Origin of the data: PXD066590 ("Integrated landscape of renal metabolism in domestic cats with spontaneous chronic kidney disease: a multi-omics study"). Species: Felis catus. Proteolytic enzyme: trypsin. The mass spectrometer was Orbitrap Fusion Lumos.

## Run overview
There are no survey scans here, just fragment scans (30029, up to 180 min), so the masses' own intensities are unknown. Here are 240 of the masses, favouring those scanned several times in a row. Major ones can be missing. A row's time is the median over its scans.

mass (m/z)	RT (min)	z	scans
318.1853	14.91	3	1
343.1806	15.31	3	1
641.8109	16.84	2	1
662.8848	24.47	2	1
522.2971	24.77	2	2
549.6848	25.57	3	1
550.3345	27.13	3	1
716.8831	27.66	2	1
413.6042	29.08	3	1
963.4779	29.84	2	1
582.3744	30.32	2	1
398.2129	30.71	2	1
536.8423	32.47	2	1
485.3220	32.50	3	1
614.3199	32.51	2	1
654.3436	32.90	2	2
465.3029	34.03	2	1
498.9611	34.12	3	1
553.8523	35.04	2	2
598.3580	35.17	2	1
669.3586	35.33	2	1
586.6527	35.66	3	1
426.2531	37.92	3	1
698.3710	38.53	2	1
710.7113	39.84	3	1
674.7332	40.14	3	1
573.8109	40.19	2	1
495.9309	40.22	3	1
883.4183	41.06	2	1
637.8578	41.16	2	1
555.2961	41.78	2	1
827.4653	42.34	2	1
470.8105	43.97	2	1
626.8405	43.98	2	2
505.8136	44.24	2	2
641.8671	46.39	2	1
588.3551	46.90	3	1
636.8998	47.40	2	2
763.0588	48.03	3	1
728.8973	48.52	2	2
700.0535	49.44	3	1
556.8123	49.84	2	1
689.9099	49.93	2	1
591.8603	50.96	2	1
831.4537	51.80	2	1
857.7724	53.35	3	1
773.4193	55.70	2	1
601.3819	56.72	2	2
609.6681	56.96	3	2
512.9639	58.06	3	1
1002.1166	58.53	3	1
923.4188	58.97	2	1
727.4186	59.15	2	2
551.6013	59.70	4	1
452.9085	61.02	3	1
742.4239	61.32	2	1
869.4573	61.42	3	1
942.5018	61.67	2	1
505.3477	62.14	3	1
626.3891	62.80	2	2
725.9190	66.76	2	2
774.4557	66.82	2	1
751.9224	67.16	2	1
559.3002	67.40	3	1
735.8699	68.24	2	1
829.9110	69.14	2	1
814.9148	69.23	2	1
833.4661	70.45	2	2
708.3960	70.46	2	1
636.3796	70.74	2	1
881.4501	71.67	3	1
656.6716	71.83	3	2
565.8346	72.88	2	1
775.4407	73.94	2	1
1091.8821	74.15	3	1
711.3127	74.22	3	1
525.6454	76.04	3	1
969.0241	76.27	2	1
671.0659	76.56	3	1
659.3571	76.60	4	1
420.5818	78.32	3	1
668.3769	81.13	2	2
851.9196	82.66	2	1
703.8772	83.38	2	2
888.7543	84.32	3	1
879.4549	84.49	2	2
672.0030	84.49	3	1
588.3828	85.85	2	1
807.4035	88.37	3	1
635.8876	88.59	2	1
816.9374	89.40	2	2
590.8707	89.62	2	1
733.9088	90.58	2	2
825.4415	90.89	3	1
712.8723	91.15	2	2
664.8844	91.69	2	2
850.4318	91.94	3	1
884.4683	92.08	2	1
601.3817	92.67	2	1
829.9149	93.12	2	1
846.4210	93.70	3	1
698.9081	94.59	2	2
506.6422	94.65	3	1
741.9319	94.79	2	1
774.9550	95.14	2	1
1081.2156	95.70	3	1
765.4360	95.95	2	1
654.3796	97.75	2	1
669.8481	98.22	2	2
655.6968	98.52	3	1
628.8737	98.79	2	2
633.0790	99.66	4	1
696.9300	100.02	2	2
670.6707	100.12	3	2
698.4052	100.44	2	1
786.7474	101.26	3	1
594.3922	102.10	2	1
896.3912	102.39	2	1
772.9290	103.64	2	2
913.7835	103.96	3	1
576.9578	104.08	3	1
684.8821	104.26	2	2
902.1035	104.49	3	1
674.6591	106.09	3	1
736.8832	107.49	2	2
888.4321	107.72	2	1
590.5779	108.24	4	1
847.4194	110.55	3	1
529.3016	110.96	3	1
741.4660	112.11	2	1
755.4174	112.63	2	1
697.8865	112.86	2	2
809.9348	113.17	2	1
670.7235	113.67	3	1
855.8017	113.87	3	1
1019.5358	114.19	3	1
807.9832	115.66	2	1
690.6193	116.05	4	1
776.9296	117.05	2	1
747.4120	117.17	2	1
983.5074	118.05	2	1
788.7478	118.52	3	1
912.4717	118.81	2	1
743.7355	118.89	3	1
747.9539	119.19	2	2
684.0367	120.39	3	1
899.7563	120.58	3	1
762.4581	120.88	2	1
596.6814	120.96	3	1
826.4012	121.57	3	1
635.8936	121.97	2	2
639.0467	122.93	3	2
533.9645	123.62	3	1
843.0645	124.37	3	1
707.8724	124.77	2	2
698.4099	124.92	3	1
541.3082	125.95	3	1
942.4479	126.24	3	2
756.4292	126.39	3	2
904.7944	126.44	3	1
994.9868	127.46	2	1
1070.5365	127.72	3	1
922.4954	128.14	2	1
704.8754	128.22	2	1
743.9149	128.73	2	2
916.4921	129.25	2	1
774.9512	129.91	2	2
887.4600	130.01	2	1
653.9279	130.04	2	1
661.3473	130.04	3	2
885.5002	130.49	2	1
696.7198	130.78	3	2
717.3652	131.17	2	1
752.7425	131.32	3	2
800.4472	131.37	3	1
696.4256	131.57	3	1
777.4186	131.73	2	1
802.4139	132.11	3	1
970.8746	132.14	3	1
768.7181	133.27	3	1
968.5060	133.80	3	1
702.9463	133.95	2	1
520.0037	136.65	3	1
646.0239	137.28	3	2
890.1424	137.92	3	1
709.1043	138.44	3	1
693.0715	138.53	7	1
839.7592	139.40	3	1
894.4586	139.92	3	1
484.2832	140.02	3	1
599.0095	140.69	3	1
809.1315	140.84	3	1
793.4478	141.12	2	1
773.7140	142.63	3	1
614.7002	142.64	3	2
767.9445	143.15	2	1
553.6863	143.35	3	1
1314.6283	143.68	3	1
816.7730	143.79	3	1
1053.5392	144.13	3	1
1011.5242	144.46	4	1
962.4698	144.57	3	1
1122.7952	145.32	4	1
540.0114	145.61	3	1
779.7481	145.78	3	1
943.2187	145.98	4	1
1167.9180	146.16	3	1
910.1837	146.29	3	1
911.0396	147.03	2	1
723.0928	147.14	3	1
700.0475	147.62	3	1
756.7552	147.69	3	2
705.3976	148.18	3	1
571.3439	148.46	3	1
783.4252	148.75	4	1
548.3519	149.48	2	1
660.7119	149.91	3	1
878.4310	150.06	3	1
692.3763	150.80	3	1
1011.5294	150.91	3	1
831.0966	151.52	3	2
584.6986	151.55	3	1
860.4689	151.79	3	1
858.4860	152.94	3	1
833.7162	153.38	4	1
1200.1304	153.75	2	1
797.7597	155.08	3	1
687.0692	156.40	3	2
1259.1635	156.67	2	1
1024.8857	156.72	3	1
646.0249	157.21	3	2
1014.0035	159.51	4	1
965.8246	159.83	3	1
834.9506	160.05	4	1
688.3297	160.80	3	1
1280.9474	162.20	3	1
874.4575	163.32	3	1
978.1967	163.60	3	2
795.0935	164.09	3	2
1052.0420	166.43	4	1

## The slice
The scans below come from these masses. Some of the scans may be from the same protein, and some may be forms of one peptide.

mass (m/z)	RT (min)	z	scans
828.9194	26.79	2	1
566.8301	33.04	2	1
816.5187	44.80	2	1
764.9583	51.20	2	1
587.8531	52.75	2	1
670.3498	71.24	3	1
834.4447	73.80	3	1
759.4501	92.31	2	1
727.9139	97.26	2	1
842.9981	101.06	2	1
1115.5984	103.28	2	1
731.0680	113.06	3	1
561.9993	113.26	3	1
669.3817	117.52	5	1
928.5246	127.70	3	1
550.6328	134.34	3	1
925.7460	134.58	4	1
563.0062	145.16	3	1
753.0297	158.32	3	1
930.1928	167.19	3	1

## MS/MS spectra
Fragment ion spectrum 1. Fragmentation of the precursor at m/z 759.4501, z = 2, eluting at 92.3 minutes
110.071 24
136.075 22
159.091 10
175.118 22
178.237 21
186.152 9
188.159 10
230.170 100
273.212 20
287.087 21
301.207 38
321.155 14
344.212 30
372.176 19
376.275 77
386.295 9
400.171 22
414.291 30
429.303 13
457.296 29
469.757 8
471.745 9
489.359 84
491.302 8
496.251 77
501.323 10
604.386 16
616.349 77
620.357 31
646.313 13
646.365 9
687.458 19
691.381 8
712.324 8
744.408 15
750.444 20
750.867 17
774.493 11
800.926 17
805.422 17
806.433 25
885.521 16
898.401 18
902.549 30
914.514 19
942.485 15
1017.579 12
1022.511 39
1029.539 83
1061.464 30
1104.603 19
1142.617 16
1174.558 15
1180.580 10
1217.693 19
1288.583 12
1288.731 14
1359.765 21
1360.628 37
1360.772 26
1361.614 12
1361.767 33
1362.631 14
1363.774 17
Sequence: no confident match
A peptide near this m/z would explain some peaks: [+229.1629]-NLYWTDASYR/2 at m/z 759.38, with y1 175.118 | b2 457.296 | y4 496.251 | b3 620.357 | y6 712.324 | y7 898.401 | b6 1022.511 | y8 1061.464 | y9 1174.558 | b8 1180.580

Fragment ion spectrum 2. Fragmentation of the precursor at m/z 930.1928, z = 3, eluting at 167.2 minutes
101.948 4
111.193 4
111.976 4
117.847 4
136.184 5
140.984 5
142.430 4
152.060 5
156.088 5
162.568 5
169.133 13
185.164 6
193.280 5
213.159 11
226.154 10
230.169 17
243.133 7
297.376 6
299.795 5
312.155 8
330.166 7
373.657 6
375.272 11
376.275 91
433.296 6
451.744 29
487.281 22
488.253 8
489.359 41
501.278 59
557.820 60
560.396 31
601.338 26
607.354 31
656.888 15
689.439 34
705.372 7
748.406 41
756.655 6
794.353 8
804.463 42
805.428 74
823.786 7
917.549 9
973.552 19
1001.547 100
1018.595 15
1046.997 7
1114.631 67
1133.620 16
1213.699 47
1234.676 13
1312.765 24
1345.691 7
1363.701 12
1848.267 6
Sequence: [+229.1629]-EEIFGPVLVVLETDTLDEAIK[+229.1629] - very high, 99%
Protein: methylmalonate-semialdehyde dehydrogenase (CoA acylating) (ALDH6A1, A0ABI8AAA9)
Ion assignments: internal-VL-CO 185.164 | internal-VL 213.159 | intact tag 230.169 | internal-EI 243.133 | internal-DTL-H2O 312.155 | internal-DTL 330.166 | y1 376.275 | b2 488.253 | y2 489.359 | y3 560.396 | b3 601.338 | y4 689.439 | b4 748.406 | y5 804.463 | b5 805.428 | y6 917.549 | a7 973.552 | b7 1001.547 | y7 1018.595 | b8 1114.631 | y8 1133.620 | b9 1213.699 | y9 1234.676 | b10 1312.765 | y10-H2O 1345.691 | y10 1363.701

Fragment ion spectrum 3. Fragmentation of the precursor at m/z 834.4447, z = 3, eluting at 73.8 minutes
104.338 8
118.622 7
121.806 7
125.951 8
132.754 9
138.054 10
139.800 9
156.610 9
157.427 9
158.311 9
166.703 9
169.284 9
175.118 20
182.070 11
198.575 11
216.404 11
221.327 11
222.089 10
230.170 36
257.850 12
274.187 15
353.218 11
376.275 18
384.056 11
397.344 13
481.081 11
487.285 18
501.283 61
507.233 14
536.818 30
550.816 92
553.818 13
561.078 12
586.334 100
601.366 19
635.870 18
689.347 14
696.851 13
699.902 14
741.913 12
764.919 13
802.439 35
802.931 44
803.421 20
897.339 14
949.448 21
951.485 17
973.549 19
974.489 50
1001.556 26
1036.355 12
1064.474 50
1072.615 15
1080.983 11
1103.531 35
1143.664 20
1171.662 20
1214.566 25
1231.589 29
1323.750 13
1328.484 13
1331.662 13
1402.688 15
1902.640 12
Sequence: [+229.1629]-DRGTGLTAVAVQEGNSDVVEVR - high, 90%
Protein: Sushi domain containing 2 (SUSD2, A0ABI7ZJR8)
Ion assignments: y1 175.118 | intact tag 230.170 | y2 274.187 | b8++ 501.283 | b9++ 550.816 | b10++ 586.334 | y5 601.366 | b11++ 635.870 | b12++ 699.902 | y7 803.421 | y9 974.489 | b8 1001.556 | y10 1103.531 | a10 1143.664 | b10 1171.662 | y11-NH3 1214.566 | y11 1231.589

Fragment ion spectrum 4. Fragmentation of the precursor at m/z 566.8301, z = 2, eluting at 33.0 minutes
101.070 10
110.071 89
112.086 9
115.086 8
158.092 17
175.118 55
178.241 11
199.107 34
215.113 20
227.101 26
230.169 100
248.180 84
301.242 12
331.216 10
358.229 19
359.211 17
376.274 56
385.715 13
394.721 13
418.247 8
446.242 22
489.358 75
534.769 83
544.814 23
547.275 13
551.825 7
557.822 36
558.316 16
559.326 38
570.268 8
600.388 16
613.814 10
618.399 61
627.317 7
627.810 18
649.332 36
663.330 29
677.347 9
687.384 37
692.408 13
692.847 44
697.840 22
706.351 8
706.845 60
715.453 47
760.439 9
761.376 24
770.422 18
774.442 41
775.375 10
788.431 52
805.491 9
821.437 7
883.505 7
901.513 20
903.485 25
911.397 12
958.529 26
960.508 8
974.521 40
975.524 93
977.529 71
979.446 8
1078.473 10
Sequence: [+229.1629]-ESIQTLGR - very high, 99%
Protein: Sushi domain containing 2 (SUSD2, A0ABI7ZJR8)
Ion assignments: immonium Q 101.070 | immonium R-NH3 112.086 | y1-NH3 158.092 | y1 175.118 | y2-NH3 215.113 | intact tag 230.169 | a1 331.216 | b1 359.211 | a2 418.247 | b2 446.242 | parent-H2O++ 557.822 | parent-NH3++ 558.316 | b3 559.326 | b4 687.384 | a5 760.439 | b5-H2O 770.422 | y7 774.442 | b5 788.431 | b6-H2O 883.505 | b6 901.513 | b7 958.529

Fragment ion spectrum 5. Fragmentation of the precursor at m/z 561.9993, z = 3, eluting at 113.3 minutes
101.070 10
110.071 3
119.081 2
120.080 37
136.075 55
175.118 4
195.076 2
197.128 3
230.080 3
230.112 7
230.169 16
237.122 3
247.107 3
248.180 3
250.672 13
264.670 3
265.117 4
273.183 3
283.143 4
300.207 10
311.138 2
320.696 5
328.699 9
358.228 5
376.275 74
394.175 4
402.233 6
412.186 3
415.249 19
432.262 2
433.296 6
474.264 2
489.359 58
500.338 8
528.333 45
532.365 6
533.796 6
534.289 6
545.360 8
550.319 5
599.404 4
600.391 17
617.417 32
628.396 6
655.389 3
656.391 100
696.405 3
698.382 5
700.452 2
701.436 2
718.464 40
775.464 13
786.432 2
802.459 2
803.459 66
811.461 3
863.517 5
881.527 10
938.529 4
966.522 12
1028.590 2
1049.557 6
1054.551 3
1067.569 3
Sequence: [+229.1629]-QGIQFYTQLK[+229.1629] - very high, 99%
Protein: methylmalonate-semialdehyde dehydrogenase (CoA acylating) (ALDH6A1, A0ABI8AAA9)
Ion assignments: immonium Q 101.070 | immonium F 120.080 | immonium Y 136.075 | internal-TQ 230.112 | intact tag 230.169 | internal-YT-CO 237.122 | internal-YT-H2O 247.107 | internal-YT 265.117 | internal-FY-CO 283.143 | internal-FY 311.138 | b1 358.228 | y1 376.275 | internal-FYT-H2O 394.175 | internal-FYT 412.186 | b2 415.249 | y5-H2O++ 432.262 | y2 489.359 | a3 500.338 | b3 528.333 | y3-H2O 599.404 | y3-NH3 600.391 | y3 617.417 | a4 628.396 | b4 656.391 | y4-H2O 700.452 | y4-NH3 701.436 | y4 718.464 | a5 775.464 | b5-NH3 786.432 | b5 803.459 | y5-H2O 863.517 | y5 881.527 | a6 938.529 | b6 966.522 | y6 1028.590 | b7-H2O 1049.557 | b7 1067.569
Looks chimeric with: [+229.1629]-AWGPGLEGGVVGK[+229.1629]/3 at m/z 562.33, with y2 433.296 | y3 532.365 | b5 698.382 | b6 811.461 | b9 1054.551

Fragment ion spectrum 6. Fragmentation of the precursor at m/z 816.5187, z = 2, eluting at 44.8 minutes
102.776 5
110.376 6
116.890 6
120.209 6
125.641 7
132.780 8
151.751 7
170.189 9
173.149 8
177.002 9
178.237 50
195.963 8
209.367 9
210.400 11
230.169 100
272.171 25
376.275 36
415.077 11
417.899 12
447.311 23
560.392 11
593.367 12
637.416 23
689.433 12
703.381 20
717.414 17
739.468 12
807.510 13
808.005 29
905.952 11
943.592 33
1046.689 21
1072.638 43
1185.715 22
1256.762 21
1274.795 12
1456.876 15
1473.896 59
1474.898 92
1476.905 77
Sequence: [+229.1629]-ENLK[+229.1629]EIAK[+229.1629] - very high, 98%
Protein: methylmalonate-semialdehyde dehydrogenase (CoA acylating) (ALDH6A1, A0ABI8AAA9)
Ion assignments: intact tag 230.169 | y1 376.275 | y2 447.311 | y3 560.392 | b6++ 593.367 | y7++ 637.416 | y4 689.433 | parent-H2O++ 807.510 | parent-NH3++ 808.005 | b4 943.592 | y5 1046.689 | b5 1072.638 | b6 1185.715 | b7 1256.762

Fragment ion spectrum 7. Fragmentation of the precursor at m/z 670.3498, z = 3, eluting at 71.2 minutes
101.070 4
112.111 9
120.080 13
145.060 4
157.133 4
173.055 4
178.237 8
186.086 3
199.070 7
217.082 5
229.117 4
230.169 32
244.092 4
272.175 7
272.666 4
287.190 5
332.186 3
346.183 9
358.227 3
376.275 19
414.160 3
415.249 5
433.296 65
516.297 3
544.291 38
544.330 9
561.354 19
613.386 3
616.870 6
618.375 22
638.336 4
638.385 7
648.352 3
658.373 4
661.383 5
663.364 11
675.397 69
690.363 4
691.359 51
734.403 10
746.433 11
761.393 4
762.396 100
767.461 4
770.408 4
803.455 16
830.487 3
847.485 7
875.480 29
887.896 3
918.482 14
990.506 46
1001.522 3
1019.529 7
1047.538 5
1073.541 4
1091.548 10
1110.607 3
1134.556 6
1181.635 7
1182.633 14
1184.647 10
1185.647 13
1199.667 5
Sequence: unknown

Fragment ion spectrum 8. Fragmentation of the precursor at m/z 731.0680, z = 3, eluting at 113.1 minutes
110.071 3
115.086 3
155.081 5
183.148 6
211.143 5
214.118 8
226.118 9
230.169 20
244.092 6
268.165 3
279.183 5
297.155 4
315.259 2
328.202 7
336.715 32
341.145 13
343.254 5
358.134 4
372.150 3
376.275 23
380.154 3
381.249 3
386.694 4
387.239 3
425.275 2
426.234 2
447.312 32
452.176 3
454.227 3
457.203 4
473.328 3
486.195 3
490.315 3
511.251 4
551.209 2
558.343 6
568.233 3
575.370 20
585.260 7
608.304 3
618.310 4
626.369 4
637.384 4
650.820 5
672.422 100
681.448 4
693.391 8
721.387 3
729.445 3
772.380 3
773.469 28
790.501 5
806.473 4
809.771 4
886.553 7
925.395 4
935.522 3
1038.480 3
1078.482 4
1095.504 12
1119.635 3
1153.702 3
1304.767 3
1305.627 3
Sequence: VNAGDQPGADLGPLITPQAK[+229.1629] - very high, 99%
Protein: methylmalonate-semialdehyde dehydrogenase (CoA acylating) (ALDH6A1, A0ABI8AAA9)
Ion assignments: internal-PG 155.081 | internal-PL-CO 183.148 | internal-PL 211.143 | b2 214.118 | internal-QP 226.118 | intact tag 230.169 | internal-DQ 244.092 | internal-LGP 268.165 | internal-PQA 297.155 | y4-NH3++ 328.202 | y4++ 336.715 | internal-DQP 341.145 | internal-NAGD 358.134 | internal-AGDQ 372.150 | y1 376.275 | internal-LGPL 381.249 | y5++ 387.239 | internal-PLIT 425.275 | y2 447.312 | internal-PGADL 454.227 | b5 457.203 | internal-PGADLG 511.251 | y3-NH3 558.343 | b6-NH3 568.233 | y3 575.370 | b6 585.260 | y4 672.422 | y5 773.469 | y6 886.553 | b10 925.395 | b11 1038.480 | b12-NH3 1078.482 | b12 1095.504 | y9 1153.702

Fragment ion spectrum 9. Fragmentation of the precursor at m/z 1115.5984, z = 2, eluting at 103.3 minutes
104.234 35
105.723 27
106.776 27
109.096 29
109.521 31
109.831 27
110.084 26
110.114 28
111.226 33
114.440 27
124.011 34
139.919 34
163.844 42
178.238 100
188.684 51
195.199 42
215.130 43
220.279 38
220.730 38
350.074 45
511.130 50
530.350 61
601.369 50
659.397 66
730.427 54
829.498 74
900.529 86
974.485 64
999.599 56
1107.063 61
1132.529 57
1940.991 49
Compared with scan 3, this peptide measures about 271.13 Da lighter. Recurring here: that scan's y5 and y9. Shifted by that mass: that scan's b8 to 730.427 (b6 here), b10 to 900.529 (b8 here).
Sequence: [+229.1629]-GTGLTAVAVQEGNSDVVEVR - high, 90%
Protein: Sushi domain containing 2 (SUSD2, A0ABI7ZJR8)
Ion assignments: y5 601.369 | b5 659.397 | b6 730.427 | b7 829.498 | b8 900.529 | y9 974.485 | b9 999.599 | parent-NH3++ 1107.063

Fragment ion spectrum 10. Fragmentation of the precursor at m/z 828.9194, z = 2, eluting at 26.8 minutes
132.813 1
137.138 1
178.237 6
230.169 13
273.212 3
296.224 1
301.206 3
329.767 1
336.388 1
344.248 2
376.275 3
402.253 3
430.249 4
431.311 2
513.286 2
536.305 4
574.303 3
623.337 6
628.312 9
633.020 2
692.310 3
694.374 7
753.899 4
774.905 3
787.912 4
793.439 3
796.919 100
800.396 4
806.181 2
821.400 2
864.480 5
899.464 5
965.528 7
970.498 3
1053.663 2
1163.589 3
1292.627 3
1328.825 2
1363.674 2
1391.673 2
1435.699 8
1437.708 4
Sequence: [+229.1629]-AEM[+15.9949]DTAVASC[+57.0215]K[+229.1629] - very high, 99%
Protein: methylmalonate-semialdehyde dehydrogenase (CoA acylating) (ALDH6A1, A0ABI8AAA9)
Ion assignments: intact tag 230.169 | a1 273.212 | b1 301.206 | y1 376.275 | a2 402.253 | b2 430.249 | b3-CH4SO 513.286 | y2 536.305 | y3 623.337 | b4-CH4SO 628.312 | b4 692.310 | y4 694.374 | y5 793.439 | parent-CH4SO++ 796.919 | b6-CH4SO 800.396 | y6 864.480 | b7-CH4SO 899.464 | y7 965.528 | b8-CH4SO 970.498 | y9-CH4SO 1163.589 | y10-CH4SO 1292.627

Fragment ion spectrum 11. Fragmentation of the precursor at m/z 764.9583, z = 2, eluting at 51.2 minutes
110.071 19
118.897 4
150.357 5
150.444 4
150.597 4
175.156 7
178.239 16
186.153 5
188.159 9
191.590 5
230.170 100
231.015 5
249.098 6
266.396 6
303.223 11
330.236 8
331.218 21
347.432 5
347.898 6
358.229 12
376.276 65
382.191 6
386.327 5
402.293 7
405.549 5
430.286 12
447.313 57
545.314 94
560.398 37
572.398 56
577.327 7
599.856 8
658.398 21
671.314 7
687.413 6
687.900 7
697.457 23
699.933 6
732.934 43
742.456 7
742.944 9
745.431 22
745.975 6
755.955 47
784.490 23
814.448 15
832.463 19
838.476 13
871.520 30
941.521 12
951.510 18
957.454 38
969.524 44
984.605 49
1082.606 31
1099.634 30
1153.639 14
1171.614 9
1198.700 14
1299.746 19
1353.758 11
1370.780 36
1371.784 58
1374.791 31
Sequence: [+229.1629]-TVDLSSHLAK[+229.1629] - very high, 99%
Protein: Dolichyl-diphosphooligosaccharide--protein glycosyltransferase subunit 1 (RPN1, A0ABI7X082)
Ion assignments: immonium H 110.071 | intact tag 230.170 | a1 303.223 | b1 331.218 | y1 376.276 | a2 402.293 | b2 430.286 | y2 447.313 | b3 545.314 | y3 560.398 | b9++ 577.327 | y9++ 599.856 | b4 658.398 | y4 697.457 | b5 745.431 | parent-H2O++ 755.955 | y5 784.490 | b6-H2O 814.448 | b6 832.463 | y6 871.520 | a7 941.521 | b7-H2O 951.510 | b7 969.524 | y7 984.605 | b8 1082.606 | y8 1099.634 | b9 1153.639 | y9 1198.700

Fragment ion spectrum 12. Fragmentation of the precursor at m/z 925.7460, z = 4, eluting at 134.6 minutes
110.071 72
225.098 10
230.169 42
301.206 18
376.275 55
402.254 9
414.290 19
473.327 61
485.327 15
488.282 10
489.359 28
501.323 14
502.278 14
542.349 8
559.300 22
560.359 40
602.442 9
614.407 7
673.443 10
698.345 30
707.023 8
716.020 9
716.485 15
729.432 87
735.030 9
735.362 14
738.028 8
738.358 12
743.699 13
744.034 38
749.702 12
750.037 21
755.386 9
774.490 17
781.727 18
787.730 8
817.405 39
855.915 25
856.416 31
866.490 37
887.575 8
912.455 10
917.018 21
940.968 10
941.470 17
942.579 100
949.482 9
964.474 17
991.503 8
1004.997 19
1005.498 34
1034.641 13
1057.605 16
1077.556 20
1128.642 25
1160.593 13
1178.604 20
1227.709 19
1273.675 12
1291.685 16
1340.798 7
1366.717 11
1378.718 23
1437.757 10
Sequence: [+229.1629]-TAVIDHHNYDISDLGQHTLIVADPENLLK[+229.1629] - very high, 98%
Protein: Dolichyl-diphosphooligosaccharide--protein glycosyltransferase 48 kDa subunit (DDOST, A0ABI7ZZP4)
Ion assignments: immonium H 110.071 | intact tag 230.169 | y1 376.275 | b2 402.254 | a3 473.327 | y2 489.359 | b3 501.323 | b7++ 502.278 | b8++ 559.300 | y3 602.442 | b4 614.407 | b10++ 698.345 | b17+++ 716.020 | y4 716.485 | b5 729.432 | b18+++ 749.702 | b18+++ iso1 750.037 | b13++ 855.915 | b13++ iso1 856.416 | b6 866.490 | b14++ 912.455 | b15++ 940.968 | b15++ iso1 941.470 | y6 942.579 | b16++ 1004.997 | b16++ iso1 1005.498 | y7 1057.605 | y8 1128.642 | y9 1227.709 | y10 1340.798

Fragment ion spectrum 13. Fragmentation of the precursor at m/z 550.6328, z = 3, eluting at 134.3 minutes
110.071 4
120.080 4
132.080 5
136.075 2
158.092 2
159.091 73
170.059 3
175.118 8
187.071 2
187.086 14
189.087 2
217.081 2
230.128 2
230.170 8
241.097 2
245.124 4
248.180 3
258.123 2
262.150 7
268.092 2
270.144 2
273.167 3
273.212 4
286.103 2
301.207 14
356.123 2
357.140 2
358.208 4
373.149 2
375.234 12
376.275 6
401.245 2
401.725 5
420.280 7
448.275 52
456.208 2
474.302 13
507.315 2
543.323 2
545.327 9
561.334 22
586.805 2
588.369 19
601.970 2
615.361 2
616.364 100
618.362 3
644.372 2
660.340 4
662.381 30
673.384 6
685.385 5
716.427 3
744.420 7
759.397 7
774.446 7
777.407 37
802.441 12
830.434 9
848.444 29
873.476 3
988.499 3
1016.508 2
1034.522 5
Sequence: [+229.1629]-AFPAWADTSVLSR - very high, 99%
Protein: methylmalonate-semialdehyde dehydrogenase (CoA acylating) (ALDH6A1, A0ABI8AAA9)
Ion assignments: immonium F 120.080 | y1-NH3 158.092 | immonium W 159.091 | y1 175.118 | internal-AD 187.071 | internal-TS 189.087 | internal-DT 217.081 | internal-AW-CO 230.128 | intact tag 230.170 | y2-NH3 245.124 | internal-AW 258.123 | y2 262.150 | a1 273.212 | b1 301.207 | y3-NH3 358.208 | internal-WAD 373.149 | y3 375.234 | a2 420.280 | b2 448.275 | y4 474.302 | y5-H2O 543.323 | b3 545.327 | y5 561.334 | a4 588.369 | b4 616.364 | y6-H2O 644.372 | y6 662.381 | y7-H2O 759.397 | a5 774.446 | y7 777.407 | b5 802.441 | y8-H2O 830.434 | y8 848.444 | b6 873.476 | b7 988.499 | y9-H2O 1016.508 | y9 1034.522

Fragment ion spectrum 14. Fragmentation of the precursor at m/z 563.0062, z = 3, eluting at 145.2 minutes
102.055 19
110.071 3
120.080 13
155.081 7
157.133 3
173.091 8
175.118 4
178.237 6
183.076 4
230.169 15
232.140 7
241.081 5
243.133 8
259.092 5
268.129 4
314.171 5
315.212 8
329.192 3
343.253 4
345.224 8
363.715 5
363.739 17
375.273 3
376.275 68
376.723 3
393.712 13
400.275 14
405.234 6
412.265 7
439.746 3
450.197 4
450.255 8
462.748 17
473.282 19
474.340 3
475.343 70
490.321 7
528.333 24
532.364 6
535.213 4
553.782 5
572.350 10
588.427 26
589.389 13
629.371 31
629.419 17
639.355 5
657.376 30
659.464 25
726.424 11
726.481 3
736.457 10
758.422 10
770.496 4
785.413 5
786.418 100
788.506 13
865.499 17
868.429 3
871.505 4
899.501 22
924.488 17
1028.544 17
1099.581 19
Sequence: [+229.1629]-GIQEEIEALVK[+229.1629] - very high, 99%
Protein: Dihydropyrimidinase-related protein 2 (DPYSL2, A0ABI7XY36)
Ion assignments: immonium E 102.055 | intact tag 230.169 | internal-EE-H2O 241.081 | internal-EI 243.133 | internal-EE 259.092 | internal-IEA 314.171 | y1 376.275 | b2 400.275 | y2 475.343 | b3 528.333 | y3 588.427 | b4 657.376 | y4 659.464 | a5 758.422 | y5-H2O 770.496 | b5 786.418 | y5 788.506 | a6 871.505 | b6 899.501 | b7 1028.544 | b8 1099.581
Looks chimeric with: [+229.1629]-IFVFEPPPGVK[+229.1629]/3 at m/z 563.34, with b2 490.321 | y3 532.364 | b3 589.389 | y4 629.419 | b4 736.457 | b5 865.499

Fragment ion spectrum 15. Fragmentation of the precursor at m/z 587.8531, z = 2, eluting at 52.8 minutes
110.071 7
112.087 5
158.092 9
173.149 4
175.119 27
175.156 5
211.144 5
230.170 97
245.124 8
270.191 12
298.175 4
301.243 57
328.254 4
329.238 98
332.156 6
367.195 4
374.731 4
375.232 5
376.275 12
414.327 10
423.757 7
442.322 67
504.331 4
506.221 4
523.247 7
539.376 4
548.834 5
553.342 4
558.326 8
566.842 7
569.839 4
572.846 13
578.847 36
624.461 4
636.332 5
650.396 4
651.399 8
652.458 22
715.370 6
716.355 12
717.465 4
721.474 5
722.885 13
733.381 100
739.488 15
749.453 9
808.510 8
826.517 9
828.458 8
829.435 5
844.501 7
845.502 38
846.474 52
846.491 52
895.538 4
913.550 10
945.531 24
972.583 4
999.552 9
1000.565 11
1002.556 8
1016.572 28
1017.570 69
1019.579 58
Sequence: [+229.1629]-VLPLSSSSR - very high, 99%
Protein: Sushi domain containing 2 (SUSD2, A0ABI7ZJR8)
Ion assignments: immonium R-NH3 112.087 | y1-NH3 158.092 | y1 175.119 | internal-LP 211.144 | intact tag 230.170 | y2-NH3 245.124 | internal-PLS 298.175 | a1 301.243 | b1 329.238 | y3-NH3 332.156 | y7++ 367.195 | a2 414.327 | b2 442.322 | y5-NH3 506.221 | y5 523.247 | b3 539.376 | parent-H2O++ 578.847 | a4 624.461 | y6 636.332 | b4 652.458 | y7-H2O 715.370 | y7-NH3 716.355 | b5-H2O 721.474 | y7 733.381 | b5 739.488 | b6-H2O 808.510 | b6 826.517 | y8-H2O 828.458 | y8-NH3 829.435 | y8 846.474 | b7-H2O 895.538 | b7 913.550

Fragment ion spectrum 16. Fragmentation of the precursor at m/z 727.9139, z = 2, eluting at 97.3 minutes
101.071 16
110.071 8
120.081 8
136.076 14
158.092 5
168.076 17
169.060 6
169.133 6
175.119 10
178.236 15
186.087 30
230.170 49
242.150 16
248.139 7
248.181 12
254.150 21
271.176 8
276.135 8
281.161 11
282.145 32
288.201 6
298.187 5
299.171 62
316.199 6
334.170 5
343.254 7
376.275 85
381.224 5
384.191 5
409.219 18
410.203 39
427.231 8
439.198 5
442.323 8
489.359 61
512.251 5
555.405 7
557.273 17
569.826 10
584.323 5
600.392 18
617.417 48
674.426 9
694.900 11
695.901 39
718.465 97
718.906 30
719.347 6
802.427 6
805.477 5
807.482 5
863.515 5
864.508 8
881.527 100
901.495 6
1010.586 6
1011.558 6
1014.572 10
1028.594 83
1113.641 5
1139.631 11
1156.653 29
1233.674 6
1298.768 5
Against scan 5, this peptide measures about 229.16 Da lighter. The peaks in common include scan 5's y1, y2, y3, y4, y5 and y6. Moved by the same mass: that scan's b2 to 186.087, b3 to 299.171, b4 to 427.231.
Sequence: QGIQFYTQLK[+229.1629] - very high, 99%
Protein: methylmalonate-semialdehyde dehydrogenase (CoA acylating) (ALDH6A1, A0ABI8AAA9)
Ion assignments: a1 101.071 | immonium F 120.081 | immonium Y 136.076 | a2 158.092 | b2-H2O 168.076 | b2-NH3 169.060 | b2 186.087 | intact tag 230.170 | internal-IQ 242.150 | internal-QF-CO 248.139 | a3 271.176 | internal-QF 276.135 | b3-H2O 281.161 | b3-NH3 282.145 | b3 299.171 | y1 376.275 | b4-H2O 409.219 | b4-NH3 410.203 | b4 427.231 | internal-QFY 439.198 | y2 489.359 | b5-NH3 557.273 | y7-H2O++ 569.826 | y3-NH3 600.392 | y3 617.417 | y4 718.465 | parent-H2O++ 718.906 | b6-H2O 719.347 | y5-H2O 863.515 | y5-NH3 864.508 | y5 881.527 | y6-H2O 1010.586 | y6 1028.594 | y7-NH3 1139.631 | y7 1156.653

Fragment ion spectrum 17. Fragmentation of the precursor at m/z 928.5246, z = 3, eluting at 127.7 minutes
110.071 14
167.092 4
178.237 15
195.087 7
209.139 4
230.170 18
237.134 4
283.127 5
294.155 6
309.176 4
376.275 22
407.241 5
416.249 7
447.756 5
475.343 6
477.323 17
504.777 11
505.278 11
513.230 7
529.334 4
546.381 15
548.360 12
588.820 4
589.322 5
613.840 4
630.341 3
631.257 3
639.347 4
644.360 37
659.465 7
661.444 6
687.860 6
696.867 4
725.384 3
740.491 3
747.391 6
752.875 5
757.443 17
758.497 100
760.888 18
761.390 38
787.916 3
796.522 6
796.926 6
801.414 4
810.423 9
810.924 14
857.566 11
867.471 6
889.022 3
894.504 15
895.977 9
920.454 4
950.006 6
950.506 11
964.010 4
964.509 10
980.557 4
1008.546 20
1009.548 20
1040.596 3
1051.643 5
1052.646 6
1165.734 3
Sequence: [+229.1629]-WIDIHNPATNEVIGHVPLATK[+229.1629] - very high, 99%
Protein: methylmalonate-semialdehyde dehydrogenase (CoA acylating) (ALDH6A1, A0ABI8AAA9)
Ion assignments: immonium H 110.071 | internal-GH-CO 167.092 | internal-GH 195.087 | internal-HV-CO 209.139 | intact tag 230.170 | internal-HV 237.134 | internal-GHV 294.155 | y1 376.275 | internal-VIGH 407.241 | b1 416.249 | b5++ 447.756 | y2 477.323 | b6++ 504.777 | b6++ iso1 505.278 | internal-PATNE 513.230 | b2 529.334 | y3 548.360 | b8++ 588.820 | b8++ iso1 589.322 | b9-H2O++ 630.341 | b9++ 639.347 | b3 644.360 | y4 661.444 | b10-NH3++ 687.860 | y5-H2O 740.491 | b4 757.443 | y5 758.497 | b11++ 760.888 | b12-H2O++ 801.414 | b12++ 810.423 | b12++ iso1 810.924 | y6 857.566 | b5 894.504 | b15++ 964.010 | a6 980.557 | b6 1008.546 | b6 iso1 1009.548 | y8 1051.643 | y8 iso1 1052.646

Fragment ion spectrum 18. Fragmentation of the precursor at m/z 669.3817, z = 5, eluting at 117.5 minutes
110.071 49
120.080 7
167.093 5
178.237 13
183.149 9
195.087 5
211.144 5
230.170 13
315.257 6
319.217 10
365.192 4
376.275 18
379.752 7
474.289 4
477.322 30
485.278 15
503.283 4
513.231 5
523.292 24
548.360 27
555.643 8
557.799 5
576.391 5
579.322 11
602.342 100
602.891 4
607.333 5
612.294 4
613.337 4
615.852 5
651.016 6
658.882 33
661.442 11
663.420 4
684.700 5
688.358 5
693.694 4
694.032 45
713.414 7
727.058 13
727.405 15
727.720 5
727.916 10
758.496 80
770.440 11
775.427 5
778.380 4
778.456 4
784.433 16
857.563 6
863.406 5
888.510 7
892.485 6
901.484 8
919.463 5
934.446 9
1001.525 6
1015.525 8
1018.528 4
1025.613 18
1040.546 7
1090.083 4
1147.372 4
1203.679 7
Against scan 17, this peptide measures about 559.32 Da heavier. Recurring here: scan 17's y1, y2, y3, y4, y5 and y6. Moved by the same mass, divided by the ion's charge: that scan's b3 to 1203.679 (b6 here), b6++ to 784.433 (b9++ here), b11++ to 1040.546 (b14++ here), b12++ to 1090.083 (b15++ here).
Sequence: [+229.1629]-SDK[+229.1629]WIDIHNPATNEVIGHVPLATK[+229.1629] - very high, 99%
Protein: methylmalonate-semialdehyde dehydrogenase (CoA acylating) (ALDH6A1, A0ABI8AAA9)
Ion assignments: immonium H 110.071 | internal-GH-CO 167.093 | internal-PL-CO 183.149 | internal-GH 195.087 | internal-PL 211.144 | intact tag 230.170 | internal-IHN 365.192 | y1 376.275 | y5++ 379.752 | y2 477.322 | b8+++ 485.278 | internal-PATNE 513.231 | b9+++ 523.292 | y3 548.360 | b10+++ 555.643 | b11+++ 579.322 | b6++ 602.342 | internal-PATNEV 612.294 | b13+++ 651.016 | b7++ 658.882 | y4 661.442 | b14+++ 694.032 | b15+++ 727.058 | y5 758.496 | b9-H2O++ 775.427 | b9++ 784.433 | y6 857.563 | y15++ 888.510 | b14++ 1040.546 | b15++ 1090.083 | b6 1203.679

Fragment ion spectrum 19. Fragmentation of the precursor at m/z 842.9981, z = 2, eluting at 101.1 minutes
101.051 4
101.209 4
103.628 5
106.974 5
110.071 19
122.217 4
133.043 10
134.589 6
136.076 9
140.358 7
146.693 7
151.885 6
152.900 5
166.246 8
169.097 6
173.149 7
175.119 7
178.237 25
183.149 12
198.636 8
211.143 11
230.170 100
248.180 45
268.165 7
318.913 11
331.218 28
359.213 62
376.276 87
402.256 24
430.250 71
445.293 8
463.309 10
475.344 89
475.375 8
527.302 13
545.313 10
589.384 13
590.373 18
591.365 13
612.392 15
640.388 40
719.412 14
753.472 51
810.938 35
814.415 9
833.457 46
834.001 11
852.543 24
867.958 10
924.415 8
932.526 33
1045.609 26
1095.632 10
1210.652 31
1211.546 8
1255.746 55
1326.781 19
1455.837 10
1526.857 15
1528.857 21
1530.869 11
Sequence: [+229.1629]-EAPLLVNEDVK[+229.1629] - very high, 99%
Protein: Dolichyl-diphosphooligosaccharide--protein glycosyltransferase subunit 1 (RPN1, A0ABI7X082)
Ion assignments: internal-AP 169.097 | internal-PL-CO 183.149 | internal-PL 211.143 | intact tag 230.170 | a1 331.218 | b1 359.213 | y1 376.276 | a2 402.256 | b2 430.250 | y2 475.344 | b3 527.302 | y3 590.373 | a4 612.392 | b4 640.388 | y4 719.412 | b5 753.472 | y5 833.457 | parent-H2O++ 834.001 | b6 852.543 | y6 932.526 | y7 1045.609 | b8 1095.632 | b9 1210.652 | y9 1255.746 | y10 1326.781

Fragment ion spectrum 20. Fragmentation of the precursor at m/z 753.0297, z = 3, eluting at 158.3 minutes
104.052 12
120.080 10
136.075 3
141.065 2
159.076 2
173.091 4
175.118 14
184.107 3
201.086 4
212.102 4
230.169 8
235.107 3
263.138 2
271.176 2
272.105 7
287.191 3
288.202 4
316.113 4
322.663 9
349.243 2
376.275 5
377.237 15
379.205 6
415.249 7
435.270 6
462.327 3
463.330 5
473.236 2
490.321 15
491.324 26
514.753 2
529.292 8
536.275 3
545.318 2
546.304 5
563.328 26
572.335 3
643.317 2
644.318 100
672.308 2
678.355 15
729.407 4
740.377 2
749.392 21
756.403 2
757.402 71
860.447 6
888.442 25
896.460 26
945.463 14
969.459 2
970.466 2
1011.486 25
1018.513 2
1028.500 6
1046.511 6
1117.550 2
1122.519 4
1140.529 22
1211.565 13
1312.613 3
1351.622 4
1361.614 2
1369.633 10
Sequence: [+229.1629]-GQNDLMGTAEDFADQFLR - very high, 99%
Protein: Surfeit locus protein 4 (SURF4, A0ABI7VTF3)
Ion assignments: immonium M 104.052 | immonium F 120.080 | internal-GT-H2O 141.065 | internal-GT 159.076 | internal-TA 173.091 | y1 175.118 | internal-AE 201.086 | intact tag 230.169 | y2-NH3 271.176 | b1 287.191 | y2 288.202 | internal-AED 316.113 | b2 415.249 | y3 435.270 | b3 529.292 | y4-H2O 545.318 | y4-NH3 546.304 | y4 563.328 | b4 644.318 | y5 678.355 | a5 729.407 | b5-NH3 740.377 | y6 749.392 | b5 757.402 | a6 860.447 | b6 888.442 | y7 896.460 | b7 945.463 | y8 1011.486 | a8 1018.513 | b8-H2O 1028.500 | b8 1046.511 | b9 1117.550 | y9-H2O 1122.519 | y9 1140.529 | y10 1211.565 | y11 1312.613 | y12-H2O 1351.622 | b11 1361.614 | y12 1369.633

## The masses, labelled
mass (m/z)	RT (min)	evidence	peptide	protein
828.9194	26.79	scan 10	[+229.1629]-AEM[+15.9949]DTAVASC[+57.0215]K[+229.1629]	ALDH6A1
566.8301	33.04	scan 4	[+229.1629]-ESIQTLGR	SUSD2
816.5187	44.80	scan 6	[+229.1629]-ENLK[+229.1629]EIAK[+229.1629]	ALDH6A1
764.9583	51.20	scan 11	[+229.1629]-TVDLSSHLAK[+229.1629]	RPN1
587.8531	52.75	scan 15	[+229.1629]-VLPLSSSSR	SUSD2
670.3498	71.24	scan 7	no label	-
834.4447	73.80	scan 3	[+229.1629]-DRGTGLTAVAVQEGNSDVVEVR	SUSD2
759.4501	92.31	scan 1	no label	-
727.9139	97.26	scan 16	QGIQFYTQLK[+229.1629]	ALDH6A1
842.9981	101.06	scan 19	[+229.1629]-EAPLLVNEDVK[+229.1629]	RPN1
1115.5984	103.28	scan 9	[+229.1629]-GTGLTAVAVQEGNSDVVEVR	SUSD2
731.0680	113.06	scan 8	VNAGDQPGADLGPLITPQAK[+229.1629]	ALDH6A1
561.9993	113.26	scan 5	[+229.1629]-QGIQFYTQLK[+229.1629]	ALDH6A1
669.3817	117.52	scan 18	[+229.1629]-SDK[+229.1629]WIDIHNPATNEVIGHVPLATK[+229.1629]	ALDH6A1
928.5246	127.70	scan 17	[+229.1629]-WIDIHNPATNEVIGHVPLATK[+229.1629]	ALDH6A1
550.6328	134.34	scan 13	[+229.1629]-AFPAWADTSVLSR	ALDH6A1
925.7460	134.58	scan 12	[+229.1629]-TAVIDHHNYDISDLGQHTLIVADPENLLK[+229.1629]	DDOST
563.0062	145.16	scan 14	[+229.1629]-GIQEEIEALVK[+229.1629]	DPYSL2
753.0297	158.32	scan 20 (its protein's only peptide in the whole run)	[+229.1629]-GQNDLMGTAEDFADQFLR	SURF4 (rests on one peptide)
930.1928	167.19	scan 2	[+229.1629]-EEIFGPVLVVLETDTLDEAIK[+229.1629]	ALDH6A1

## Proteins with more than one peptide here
- Scans 2, 5, 6, 8, 10, 13, 16, 17 and 18: 8 peptides of methylmalonate-semialdehyde dehydrogenase (CoA acylating) (ALDH6A1, A0ABI8AAA9). These scans cover residues 88-122, 124-136, 149-156, 380-399, 451-471 and 536-545 of its 570 residues.
- Scans 3, 4, 9 and 15: 4 peptides of Sushi domain containing 2 (SUSD2, A0ABI7ZJR8). These scans cover residues 100-107, 499-520 and 615-623 of its 823 residues.
- Scans 11 and 19: 2 peptides of Dolichyl-diphosphooligosaccharide--protein glycosyltransferase subunit 1 (RPN1, A0ABI7X082). These scans cover residues 27-37 and 39-48 of its 607 residues.